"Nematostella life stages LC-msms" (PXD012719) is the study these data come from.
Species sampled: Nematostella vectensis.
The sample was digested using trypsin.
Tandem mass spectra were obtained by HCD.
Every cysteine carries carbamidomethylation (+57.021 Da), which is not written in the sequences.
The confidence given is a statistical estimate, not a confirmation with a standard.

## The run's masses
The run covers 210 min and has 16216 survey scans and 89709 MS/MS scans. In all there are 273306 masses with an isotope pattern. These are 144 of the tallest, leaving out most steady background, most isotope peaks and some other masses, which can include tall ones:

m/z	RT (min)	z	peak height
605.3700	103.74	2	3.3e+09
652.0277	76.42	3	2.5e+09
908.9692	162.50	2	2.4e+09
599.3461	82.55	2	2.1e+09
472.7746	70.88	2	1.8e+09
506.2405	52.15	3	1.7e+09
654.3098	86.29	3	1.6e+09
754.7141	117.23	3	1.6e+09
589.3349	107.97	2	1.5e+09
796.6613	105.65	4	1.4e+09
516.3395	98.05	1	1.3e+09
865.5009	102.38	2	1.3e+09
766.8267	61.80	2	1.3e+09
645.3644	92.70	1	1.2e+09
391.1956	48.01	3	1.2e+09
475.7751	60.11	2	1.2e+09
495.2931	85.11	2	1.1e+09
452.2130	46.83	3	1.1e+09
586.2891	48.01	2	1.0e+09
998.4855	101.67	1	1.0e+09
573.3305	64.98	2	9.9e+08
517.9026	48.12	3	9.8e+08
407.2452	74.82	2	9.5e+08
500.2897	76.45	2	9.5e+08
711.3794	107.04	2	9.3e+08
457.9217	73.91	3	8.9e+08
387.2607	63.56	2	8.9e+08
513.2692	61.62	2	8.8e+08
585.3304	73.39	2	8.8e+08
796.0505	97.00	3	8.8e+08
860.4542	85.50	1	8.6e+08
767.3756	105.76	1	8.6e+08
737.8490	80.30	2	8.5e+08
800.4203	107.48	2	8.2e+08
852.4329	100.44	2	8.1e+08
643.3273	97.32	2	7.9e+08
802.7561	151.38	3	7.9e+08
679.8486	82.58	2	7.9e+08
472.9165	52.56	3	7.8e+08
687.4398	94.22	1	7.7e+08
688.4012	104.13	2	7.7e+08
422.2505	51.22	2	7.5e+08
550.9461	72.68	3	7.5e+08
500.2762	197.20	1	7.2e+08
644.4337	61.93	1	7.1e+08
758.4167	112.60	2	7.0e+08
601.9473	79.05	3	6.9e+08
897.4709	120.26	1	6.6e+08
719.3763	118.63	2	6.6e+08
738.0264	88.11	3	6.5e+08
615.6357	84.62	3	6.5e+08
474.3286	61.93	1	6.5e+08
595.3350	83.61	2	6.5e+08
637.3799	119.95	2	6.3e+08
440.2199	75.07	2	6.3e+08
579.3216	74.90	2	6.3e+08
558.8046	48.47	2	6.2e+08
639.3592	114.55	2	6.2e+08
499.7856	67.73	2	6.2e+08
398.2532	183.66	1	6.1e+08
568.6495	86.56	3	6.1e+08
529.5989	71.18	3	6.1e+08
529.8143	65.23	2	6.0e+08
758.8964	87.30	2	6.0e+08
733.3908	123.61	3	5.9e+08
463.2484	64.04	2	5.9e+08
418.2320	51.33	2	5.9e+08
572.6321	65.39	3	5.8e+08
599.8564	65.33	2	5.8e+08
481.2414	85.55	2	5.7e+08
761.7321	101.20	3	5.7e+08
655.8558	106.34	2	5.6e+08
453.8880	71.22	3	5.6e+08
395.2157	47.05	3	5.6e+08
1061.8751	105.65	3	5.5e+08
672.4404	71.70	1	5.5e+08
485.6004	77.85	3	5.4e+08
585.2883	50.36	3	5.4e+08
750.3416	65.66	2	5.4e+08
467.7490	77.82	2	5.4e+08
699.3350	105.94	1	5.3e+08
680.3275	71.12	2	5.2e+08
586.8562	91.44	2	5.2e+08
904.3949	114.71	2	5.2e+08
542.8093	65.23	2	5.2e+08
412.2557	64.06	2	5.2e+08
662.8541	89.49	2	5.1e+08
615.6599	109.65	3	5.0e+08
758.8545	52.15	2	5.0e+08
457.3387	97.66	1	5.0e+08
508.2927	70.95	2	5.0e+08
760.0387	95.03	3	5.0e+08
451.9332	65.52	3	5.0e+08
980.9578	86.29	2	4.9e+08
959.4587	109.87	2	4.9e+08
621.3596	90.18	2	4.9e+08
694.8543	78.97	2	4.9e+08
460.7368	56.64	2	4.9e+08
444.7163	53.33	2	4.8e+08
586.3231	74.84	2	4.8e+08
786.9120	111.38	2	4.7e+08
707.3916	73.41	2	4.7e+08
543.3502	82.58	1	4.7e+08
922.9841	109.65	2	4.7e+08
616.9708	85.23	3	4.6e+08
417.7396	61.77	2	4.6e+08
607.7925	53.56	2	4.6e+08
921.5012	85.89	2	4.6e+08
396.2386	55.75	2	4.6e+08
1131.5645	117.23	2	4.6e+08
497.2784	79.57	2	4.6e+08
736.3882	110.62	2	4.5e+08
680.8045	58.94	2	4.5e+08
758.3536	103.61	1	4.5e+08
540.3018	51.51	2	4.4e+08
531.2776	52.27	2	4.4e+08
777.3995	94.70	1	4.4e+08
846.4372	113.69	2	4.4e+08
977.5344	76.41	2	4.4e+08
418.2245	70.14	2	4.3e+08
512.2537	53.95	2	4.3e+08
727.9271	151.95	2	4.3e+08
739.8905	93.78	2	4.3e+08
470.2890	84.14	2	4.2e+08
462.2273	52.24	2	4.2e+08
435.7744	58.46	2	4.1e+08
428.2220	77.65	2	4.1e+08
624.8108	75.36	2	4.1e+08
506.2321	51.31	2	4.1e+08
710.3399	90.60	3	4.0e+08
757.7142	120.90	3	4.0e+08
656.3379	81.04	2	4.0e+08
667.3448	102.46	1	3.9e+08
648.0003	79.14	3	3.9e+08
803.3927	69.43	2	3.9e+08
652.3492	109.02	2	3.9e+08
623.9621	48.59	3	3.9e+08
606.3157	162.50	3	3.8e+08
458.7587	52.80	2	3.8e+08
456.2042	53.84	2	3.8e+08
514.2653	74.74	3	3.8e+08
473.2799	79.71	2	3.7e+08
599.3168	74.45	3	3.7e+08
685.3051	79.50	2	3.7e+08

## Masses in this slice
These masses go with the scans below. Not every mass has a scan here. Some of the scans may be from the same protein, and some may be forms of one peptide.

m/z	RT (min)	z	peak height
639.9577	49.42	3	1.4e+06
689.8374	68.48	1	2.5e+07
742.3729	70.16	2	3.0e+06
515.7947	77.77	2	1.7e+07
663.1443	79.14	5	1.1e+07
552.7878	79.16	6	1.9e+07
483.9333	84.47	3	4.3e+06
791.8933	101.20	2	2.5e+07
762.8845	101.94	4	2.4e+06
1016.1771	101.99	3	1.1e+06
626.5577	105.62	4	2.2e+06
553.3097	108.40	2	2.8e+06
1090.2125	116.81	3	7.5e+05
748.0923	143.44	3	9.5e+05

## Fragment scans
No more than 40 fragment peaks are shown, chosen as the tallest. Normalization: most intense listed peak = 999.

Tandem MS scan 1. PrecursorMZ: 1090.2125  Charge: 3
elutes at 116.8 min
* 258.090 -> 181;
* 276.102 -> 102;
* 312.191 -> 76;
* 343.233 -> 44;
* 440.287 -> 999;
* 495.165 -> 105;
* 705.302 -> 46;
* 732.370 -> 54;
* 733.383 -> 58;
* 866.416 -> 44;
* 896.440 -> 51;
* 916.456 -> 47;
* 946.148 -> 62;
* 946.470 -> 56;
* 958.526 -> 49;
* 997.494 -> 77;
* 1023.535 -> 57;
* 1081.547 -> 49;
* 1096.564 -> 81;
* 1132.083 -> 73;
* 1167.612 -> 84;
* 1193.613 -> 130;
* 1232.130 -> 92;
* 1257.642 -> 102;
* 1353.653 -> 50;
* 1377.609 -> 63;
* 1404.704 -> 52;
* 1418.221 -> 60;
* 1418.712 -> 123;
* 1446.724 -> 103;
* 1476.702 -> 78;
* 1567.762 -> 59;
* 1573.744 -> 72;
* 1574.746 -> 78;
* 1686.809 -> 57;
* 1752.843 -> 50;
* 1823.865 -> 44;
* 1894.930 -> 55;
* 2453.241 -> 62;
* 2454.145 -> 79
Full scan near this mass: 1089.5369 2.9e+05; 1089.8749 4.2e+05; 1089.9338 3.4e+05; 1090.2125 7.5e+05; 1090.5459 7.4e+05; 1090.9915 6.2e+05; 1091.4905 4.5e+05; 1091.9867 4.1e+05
Ion assignments:
258.09  b3-H2O
276.10  b3
343.23  y3
440.29  y4
958.53  y17 2+
1096.56  y19 2+
1132.08  y20 2+
1167.61  y21 2+
1232.13  y22 2+
1418.22  y25 2+
1418.71  y25 2+ 13C
1446.72  y26 2+
1574.75  b15-H2O
Suggested sequence: GSMVGPFQEAAFELQTSTVDRPVYTDPPVK at M+2
ID confidence: 0.90
Could also be: nothing close

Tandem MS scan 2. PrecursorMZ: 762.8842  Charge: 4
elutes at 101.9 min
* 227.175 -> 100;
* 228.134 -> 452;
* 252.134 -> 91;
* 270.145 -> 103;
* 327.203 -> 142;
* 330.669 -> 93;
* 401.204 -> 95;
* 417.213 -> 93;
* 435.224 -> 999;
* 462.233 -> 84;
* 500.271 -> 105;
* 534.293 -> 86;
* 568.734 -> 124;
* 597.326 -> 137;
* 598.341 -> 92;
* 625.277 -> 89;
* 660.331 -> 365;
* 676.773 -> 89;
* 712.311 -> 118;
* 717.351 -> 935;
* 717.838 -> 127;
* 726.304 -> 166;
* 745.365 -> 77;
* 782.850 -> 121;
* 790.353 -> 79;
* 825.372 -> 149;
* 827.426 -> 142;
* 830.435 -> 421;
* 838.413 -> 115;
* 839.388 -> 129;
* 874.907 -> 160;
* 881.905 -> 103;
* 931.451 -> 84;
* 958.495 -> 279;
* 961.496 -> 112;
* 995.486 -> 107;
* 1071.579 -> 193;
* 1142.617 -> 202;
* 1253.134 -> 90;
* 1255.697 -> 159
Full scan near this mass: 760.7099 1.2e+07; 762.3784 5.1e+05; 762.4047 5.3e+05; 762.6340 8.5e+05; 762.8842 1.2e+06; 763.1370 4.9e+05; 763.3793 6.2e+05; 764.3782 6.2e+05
Ion assignments:
227.18  int. IL
228.13  b2
327.20  b3
330.67  y6 2+
462.23  y4
660.33  y6
717.35  y7
830.44  y8
958.50  y9
1071.58  y10
1142.62  y11
1255.70  y12
Suggested sequence: NIVSEPIEEHDDYHILALQLGPTEASR at M+2
ID confidence: 0.90
Could also be: nothing close

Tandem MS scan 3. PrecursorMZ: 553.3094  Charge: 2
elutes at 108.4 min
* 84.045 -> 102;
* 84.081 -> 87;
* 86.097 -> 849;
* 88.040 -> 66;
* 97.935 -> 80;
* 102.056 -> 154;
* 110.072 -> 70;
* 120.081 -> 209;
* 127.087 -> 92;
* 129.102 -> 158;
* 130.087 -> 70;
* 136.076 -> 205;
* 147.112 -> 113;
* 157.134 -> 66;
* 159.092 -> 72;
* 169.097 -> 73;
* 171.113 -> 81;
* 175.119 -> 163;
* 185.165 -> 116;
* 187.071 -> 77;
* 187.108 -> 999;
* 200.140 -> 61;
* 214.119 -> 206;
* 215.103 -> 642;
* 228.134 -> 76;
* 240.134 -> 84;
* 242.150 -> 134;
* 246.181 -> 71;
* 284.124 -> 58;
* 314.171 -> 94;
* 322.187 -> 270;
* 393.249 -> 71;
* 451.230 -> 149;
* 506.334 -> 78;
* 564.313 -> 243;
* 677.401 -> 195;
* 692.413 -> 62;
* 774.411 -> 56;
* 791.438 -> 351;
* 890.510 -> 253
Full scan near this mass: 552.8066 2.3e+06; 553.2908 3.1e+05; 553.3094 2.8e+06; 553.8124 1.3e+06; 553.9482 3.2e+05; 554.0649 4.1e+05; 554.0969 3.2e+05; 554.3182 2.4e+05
Ion assignments:
84.05  immonium E-H2O
86.10  immonium L/I
88.04  a1
102.06  immonium E
120.08  immonium F
175.12  y1
187.11  a2
200.14  int. NL-CO
214.12  int. VN
215.10  b2
228.13  int. NL
314.17  b3
322.19  y2
451.23  y3
564.31  y4
677.40  y5
774.41  y6-NH3
791.44  y6
890.51  y7
Suggested sequence: DVVNLIEFR at M+1
ID confidence: 0.99
Could also be: nothing close

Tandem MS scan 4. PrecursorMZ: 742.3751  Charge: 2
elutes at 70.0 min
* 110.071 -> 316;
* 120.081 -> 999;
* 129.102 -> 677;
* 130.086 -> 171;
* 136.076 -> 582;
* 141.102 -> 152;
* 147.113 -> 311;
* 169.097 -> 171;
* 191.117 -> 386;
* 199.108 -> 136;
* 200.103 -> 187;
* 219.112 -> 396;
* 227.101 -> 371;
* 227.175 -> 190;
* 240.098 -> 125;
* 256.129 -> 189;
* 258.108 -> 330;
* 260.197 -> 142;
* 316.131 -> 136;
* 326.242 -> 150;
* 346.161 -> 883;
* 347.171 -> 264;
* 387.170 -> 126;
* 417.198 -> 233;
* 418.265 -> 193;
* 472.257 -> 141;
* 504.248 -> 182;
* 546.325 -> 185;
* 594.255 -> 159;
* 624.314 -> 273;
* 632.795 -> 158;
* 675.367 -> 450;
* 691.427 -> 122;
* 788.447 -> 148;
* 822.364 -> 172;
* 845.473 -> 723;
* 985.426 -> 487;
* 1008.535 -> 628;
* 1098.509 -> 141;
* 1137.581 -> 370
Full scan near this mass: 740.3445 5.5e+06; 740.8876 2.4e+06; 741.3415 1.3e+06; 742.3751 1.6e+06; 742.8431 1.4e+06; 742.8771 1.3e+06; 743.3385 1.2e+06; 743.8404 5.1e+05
Ion assignments:
120.08  immonium F
129.10  y1-H2O
130.09  y1-NH3
136.08  immonium Y
147.11  y1
191.12  a2
200.10  int. AQ
219.11  b2
240.10  int. QE-H2O
258.11  int. QE
260.20  y2
347.17  b3
418.27  y4
546.33  y5
624.31  y11-H2O 2+
675.37  y6
788.45  y7
845.47  y8
1008.54  y9
1137.58  y10
Suggested sequence: FAQEYGIEQGTIK
ID confidence: 0.99
Could also be: nothing close

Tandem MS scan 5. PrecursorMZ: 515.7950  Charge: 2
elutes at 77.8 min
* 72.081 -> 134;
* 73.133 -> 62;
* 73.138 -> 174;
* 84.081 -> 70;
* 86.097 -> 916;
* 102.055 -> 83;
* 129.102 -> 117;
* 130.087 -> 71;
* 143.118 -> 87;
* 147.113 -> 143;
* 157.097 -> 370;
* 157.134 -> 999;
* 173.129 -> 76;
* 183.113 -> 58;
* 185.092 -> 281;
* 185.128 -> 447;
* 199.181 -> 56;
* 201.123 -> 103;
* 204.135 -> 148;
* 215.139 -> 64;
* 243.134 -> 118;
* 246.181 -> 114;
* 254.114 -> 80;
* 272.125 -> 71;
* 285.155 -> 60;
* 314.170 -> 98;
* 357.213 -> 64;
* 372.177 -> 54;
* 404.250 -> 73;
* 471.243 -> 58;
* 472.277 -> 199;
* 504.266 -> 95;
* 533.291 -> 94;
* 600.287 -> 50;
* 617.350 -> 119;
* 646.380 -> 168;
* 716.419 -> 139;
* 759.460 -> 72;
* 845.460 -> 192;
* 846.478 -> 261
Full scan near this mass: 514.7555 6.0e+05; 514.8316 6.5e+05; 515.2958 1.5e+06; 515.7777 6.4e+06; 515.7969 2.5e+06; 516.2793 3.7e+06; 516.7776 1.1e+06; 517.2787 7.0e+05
Ion assignments:
84.08  immonium K-NH3
86.10  immonium L/I
102.06  immonium E
129.10  y1-H2O
130.09  y1-NH3
147.11  y1
157.10  a2
173.13  int. SL-CO
183.11  int. SL-H2O
185.09  b2
201.12  int. SL
204.14  y2
215.14  int. LE-CO
243.13  int. LE
254.11  b3-H2O
272.13  b3
404.25  y4
472.28  y9 2+
533.29  y5
646.38  y6
759.46  y7
Suggested sequence: SPSLLESIGK
ID confidence: 0.99
Could also be: nothing close

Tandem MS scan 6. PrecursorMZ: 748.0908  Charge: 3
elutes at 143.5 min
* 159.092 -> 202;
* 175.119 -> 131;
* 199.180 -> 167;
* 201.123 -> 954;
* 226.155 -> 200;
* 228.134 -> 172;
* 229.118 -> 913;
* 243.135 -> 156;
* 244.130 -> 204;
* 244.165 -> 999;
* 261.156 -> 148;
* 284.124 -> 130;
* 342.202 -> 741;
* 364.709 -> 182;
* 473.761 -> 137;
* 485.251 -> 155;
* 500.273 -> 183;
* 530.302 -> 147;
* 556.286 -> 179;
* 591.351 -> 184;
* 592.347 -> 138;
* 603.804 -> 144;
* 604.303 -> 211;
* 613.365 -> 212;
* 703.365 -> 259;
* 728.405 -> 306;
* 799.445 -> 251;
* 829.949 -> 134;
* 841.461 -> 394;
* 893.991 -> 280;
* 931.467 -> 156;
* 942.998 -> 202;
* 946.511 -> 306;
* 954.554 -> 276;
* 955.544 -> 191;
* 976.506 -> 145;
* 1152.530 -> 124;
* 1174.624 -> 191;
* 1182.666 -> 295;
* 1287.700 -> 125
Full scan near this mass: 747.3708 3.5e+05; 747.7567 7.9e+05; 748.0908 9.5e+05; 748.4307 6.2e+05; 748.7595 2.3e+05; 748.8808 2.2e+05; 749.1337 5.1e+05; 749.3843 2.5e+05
Ion assignments:
201.12  a2
226.16  y2-H2O
229.12  b2
243.14  int. EI
244.17  y2
342.20  b3
364.71  y6 2+
473.76  y8 2+
485.25  int. HYAL
500.27  int. IKEE
530.30  y9 2+
591.35  y5
728.41  y6
799.45  y7
829.95  y14 2+
841.46  b7
893.99  y15 2+
943.00  b16 2+
946.51  y8
954.55  b8
1174.62  y10
1182.67  b10
1287.70  y11
Suggested sequence: DILIKEEIIDIFAHYALPK at M+1
ID confidence: 0.99
Could also be: nothing close

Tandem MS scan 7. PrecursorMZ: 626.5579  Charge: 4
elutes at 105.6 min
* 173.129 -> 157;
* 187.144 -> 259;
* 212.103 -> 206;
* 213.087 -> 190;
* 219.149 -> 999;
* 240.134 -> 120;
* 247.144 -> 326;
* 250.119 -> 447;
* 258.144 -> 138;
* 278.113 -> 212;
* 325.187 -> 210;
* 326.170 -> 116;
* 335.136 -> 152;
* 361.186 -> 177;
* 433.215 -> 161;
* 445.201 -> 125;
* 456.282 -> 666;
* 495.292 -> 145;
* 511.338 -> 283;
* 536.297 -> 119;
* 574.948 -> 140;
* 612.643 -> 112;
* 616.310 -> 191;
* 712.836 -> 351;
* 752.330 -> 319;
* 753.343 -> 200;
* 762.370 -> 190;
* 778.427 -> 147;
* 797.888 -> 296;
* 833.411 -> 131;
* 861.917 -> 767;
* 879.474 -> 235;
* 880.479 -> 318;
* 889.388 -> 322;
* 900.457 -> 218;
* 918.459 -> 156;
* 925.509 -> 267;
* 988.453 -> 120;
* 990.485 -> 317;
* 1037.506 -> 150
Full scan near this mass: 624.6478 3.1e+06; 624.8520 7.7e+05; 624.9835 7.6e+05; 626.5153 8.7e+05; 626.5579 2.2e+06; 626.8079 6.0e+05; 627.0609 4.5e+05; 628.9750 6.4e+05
Ion assignments:
219.15  a2
240.13  int. GSI-H2O
247.14  b2
250.12  int. NY-CO
258.14  int. GSI
278.11  int. NY
335.14  int. NYG
361.19  b3
433.22  y4
445.20  y8 2+
574.95  y17 3+
612.64  y18 3+
712.84  y13 2+
752.33  y7
762.37  y14 2+
797.89  y15 2+
833.41  y16 2+
861.92  y17 2+
889.39  y8
918.46  y18 2+
988.45  y9
990.49  y20 2+
Suggested sequence: FVNYGSIGAAVGHELVHGFDNSGR
ID confidence: 0.99
Could also be: nothing close

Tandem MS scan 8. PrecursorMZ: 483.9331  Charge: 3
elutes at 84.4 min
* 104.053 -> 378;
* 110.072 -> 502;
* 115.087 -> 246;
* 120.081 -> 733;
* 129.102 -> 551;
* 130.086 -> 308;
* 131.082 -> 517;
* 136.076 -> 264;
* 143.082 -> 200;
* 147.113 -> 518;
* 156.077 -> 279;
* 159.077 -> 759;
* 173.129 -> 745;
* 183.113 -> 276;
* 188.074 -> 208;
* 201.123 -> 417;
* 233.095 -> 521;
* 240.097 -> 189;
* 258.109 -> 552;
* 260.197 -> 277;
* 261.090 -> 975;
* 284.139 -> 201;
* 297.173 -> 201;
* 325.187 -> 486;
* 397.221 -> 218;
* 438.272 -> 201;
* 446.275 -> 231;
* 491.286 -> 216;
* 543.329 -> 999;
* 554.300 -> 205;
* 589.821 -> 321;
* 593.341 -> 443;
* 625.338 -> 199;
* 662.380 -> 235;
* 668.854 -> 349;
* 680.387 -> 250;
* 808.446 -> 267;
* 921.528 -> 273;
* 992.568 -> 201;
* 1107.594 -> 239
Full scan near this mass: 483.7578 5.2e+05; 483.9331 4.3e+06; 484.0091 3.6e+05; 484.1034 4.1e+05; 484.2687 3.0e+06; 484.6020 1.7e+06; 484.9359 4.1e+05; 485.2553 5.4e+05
Ion assignments:
110.07  immonium H
115.09  int. AA-CO
129.10  y1-H2O
130.09  y1-NH3
131.08  int. SA-CO
143.08  int. AA
147.11  y1
159.08  int. SA
173.13  a2
183.11  b2-H2O
201.12  b2
258.11  int. AAD
260.20  y2
284.14  int. PW
325.19  b4-H2O
397.22  int. PWL
446.28  y3
543.33  y4
554.30  y9 2+
589.82  y10 2+
625.34  y11 2+
668.85  y12 2+
680.39  y5
808.45  y6
921.53  y7
992.57  y8
1107.59  y9
Suggested sequence: ISAADALQHPWLK
ID confidence: 0.99
Could also be: nothing close

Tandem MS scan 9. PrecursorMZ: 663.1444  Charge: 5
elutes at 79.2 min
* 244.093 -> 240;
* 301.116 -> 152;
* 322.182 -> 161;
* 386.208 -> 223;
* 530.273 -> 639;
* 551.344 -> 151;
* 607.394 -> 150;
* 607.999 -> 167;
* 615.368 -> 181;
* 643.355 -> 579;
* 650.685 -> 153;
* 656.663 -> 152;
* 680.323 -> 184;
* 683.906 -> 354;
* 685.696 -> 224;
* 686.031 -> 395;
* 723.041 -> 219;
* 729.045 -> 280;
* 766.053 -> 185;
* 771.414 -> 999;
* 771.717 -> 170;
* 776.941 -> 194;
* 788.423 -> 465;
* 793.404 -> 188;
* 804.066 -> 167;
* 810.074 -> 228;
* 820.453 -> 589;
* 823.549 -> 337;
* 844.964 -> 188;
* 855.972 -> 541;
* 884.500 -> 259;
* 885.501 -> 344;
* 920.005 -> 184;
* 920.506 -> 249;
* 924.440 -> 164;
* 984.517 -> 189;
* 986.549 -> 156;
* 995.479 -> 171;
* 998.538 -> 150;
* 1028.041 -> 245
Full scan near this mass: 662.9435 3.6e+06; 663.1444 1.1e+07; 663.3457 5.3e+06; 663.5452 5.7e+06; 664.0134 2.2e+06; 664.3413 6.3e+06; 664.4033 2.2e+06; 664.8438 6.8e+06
Ion assignments:
244.09  int. NE
322.18  b5 2+
386.21  b6 2+
530.27  b4
615.37  y10 2+
643.36  b5
683.91  y11 2+
685.70  y18 3+
686.03  y18 3+ 13C
771.41  b6
771.72  y20 3+
776.94  y13 2+
820.45  y14 2+
855.97  y15 2+
884.50  b7
885.50  b7 13C
920.01  y16 2+
920.51  y16 2+ 13C
984.52  y17 2+
998.54  b8
1028.04  y18 2+
Suggested sequence: RPEFLQLNEESEQASADHEVRPILIPHR at M+1
ID confidence: 0.90
Could also be: nothing close

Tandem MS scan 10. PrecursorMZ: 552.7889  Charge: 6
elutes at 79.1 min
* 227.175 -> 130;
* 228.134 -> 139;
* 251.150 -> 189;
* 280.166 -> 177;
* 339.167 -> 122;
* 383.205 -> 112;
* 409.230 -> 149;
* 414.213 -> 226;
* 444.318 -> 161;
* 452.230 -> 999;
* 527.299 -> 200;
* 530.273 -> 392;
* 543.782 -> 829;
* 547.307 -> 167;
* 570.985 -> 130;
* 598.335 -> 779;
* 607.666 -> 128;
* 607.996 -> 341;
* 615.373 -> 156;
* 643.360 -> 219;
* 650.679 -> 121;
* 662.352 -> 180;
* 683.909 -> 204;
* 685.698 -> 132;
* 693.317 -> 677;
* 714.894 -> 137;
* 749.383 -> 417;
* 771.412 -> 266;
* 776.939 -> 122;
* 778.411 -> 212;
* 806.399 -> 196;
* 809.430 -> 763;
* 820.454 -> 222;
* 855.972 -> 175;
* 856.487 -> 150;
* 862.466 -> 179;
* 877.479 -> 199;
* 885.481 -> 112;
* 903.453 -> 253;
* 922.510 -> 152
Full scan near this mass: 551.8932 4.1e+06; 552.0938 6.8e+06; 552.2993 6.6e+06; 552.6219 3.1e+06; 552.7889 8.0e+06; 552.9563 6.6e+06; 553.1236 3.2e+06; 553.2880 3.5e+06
Ion assignments:
383.21  b3
409.23  y3
530.27  b4
547.31  y14 3+
570.99  y15 3+
615.37  y10 2+
643.36  b5
683.91  y11 2+
685.70  y18 3+
771.41  b6
776.94  y13 2+
820.45  y14 2+
855.97  y15 2+
Suggested sequence: RPEFLQLNEESEQASADHEVRPILIPHR at M+1
ID confidence: 0.85
Could also be: anything else (0.15)

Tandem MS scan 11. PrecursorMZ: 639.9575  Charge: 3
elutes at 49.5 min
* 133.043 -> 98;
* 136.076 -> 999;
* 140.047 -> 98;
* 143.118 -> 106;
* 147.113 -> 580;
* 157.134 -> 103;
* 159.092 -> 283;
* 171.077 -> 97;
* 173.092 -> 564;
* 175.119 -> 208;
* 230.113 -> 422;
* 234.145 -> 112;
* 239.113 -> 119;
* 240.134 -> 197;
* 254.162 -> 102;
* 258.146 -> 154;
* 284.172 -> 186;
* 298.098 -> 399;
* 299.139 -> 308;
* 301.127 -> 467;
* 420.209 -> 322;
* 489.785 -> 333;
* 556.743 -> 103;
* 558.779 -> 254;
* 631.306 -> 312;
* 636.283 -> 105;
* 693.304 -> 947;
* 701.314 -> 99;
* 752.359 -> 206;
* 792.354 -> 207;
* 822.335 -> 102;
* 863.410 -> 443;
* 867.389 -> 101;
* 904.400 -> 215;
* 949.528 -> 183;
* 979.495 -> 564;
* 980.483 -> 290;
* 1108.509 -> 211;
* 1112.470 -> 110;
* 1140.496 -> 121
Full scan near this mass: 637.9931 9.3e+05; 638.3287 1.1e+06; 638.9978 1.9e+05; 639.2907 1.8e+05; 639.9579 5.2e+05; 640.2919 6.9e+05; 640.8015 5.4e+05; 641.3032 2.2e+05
Ion assignments:
147.11  y1
159.09  immonium W
173.09  y3-H2O 2+
234.15  y2
420.21  y4
556.74  b10 2+
636.28  y6
693.30  y7
863.41  y9
1112.47  b10
Suggested sequence: WAEHQTSSQGLGTDGESK
ID confidence: 0.90
Could also be: nothing close

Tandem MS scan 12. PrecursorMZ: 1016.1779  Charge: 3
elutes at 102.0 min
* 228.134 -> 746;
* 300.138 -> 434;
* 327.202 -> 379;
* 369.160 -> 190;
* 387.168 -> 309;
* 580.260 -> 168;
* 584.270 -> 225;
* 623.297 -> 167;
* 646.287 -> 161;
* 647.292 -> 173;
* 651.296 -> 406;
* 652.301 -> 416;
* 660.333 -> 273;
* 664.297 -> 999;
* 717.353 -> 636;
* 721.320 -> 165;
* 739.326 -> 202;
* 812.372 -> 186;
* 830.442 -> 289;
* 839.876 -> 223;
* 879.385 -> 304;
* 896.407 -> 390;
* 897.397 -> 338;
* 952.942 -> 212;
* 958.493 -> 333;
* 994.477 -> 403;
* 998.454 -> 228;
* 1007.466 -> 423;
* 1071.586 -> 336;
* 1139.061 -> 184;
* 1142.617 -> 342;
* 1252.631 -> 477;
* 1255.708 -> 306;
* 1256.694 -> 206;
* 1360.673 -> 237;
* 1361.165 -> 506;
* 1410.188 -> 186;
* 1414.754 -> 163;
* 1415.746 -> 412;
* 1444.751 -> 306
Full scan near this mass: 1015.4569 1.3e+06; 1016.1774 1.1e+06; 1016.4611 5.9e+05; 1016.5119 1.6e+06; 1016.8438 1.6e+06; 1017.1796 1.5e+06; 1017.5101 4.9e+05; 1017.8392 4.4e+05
Ion assignments:
228.13  b2
327.20  b3
623.30  b6-NH3
660.33  y6
717.35  y7
721.32  int. PIEEHD
830.44  y8
839.88  b14 2+
896.41  b15 2+
952.94  b16 2+
958.49  y9
994.48  b9-NH3
1071.59  y10
1139.06  y20-NH3 2+
1142.62  y11
1252.63  y22 2+
1255.71  y12
1360.67  y24 2+
1361.17  y24 2+ 13C
1410.19  y25 2+
Suggested sequence: NIVSEPIEEHDDYHILALQLGPTEASR
ID confidence: 0.90
Could also be: nothing close

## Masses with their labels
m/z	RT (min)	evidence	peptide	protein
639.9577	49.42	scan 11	WAEHQTSSQGLGTDGESK	BTB domain-containing protein (A7RWV2)
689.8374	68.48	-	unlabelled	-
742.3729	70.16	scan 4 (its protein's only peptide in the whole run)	FAQEYGIEQGTIK	Transmembrane protein 214 (A7SEU8) (rests on one peptide)
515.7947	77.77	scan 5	SPSLLESIGK	Cytokinin riboside 5'-monophosphate phosphoribohydrolase (A7T9M7)
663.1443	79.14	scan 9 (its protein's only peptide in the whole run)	RPEFLQLNEESEQASADHEVRPILIPHR at M+1	PPM-type phosphatase domain-containing protein (A7S3F1) (rests on one peptide)
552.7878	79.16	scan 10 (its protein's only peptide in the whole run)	RPEFLQLNEESEQASADHEVRPILIPHR at M+1	PPM-type phosphatase domain-containing protein (A7S3F1) (rests on one peptide)
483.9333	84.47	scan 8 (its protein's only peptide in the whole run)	ISAADALQHPWLK	Peripheral plasma membrane protein CASK (A7SAA1) (rests on one peptide)
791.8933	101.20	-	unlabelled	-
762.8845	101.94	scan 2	NIVSEPIEEHDDYHILALQLGPTEASR at M+2	Ubiquitin-like domain-containing protein (A7RUD6)
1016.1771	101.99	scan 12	NIVSEPIEEHDDYHILALQLGPTEASR	Ubiquitin-like domain-containing protein (A7RUD6)
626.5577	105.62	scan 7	FVNYGSIGAAVGHELVHGFDNSGR	Endothelin-converting enzyme 1 (A7SSB1)
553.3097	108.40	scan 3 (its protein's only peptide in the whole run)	DVVNLIEFR at M+1	Peripheral plasma membrane protein CASK (A7SAA1) (rests on one peptide)
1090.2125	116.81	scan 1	GSMVGPFQEAAFELQTSTVDRPVYTDPPVK at M+2	Peptidyl-prolyl cis-trans isomerase (A7SIW4)
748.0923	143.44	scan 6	DILIKEEIIDIFAHYALPK at M+1	BTB domain-containing protein (A7RWV2)

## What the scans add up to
- Scans 3 and 8: 2 peptides of Peripheral plasma membrane protein CASK (NEMVEDRAFT_v1g209174, A7SAA1). These scans cover residues 271-283 and 419-427 of its 909 residues.
- Scans 6 and 11: 2 peptides of BTB domain-containing protein (NEMVEDRAFT_v1g96103, A7RWV2). These scans cover residues 200-217 and 247-265 of its 417 residues.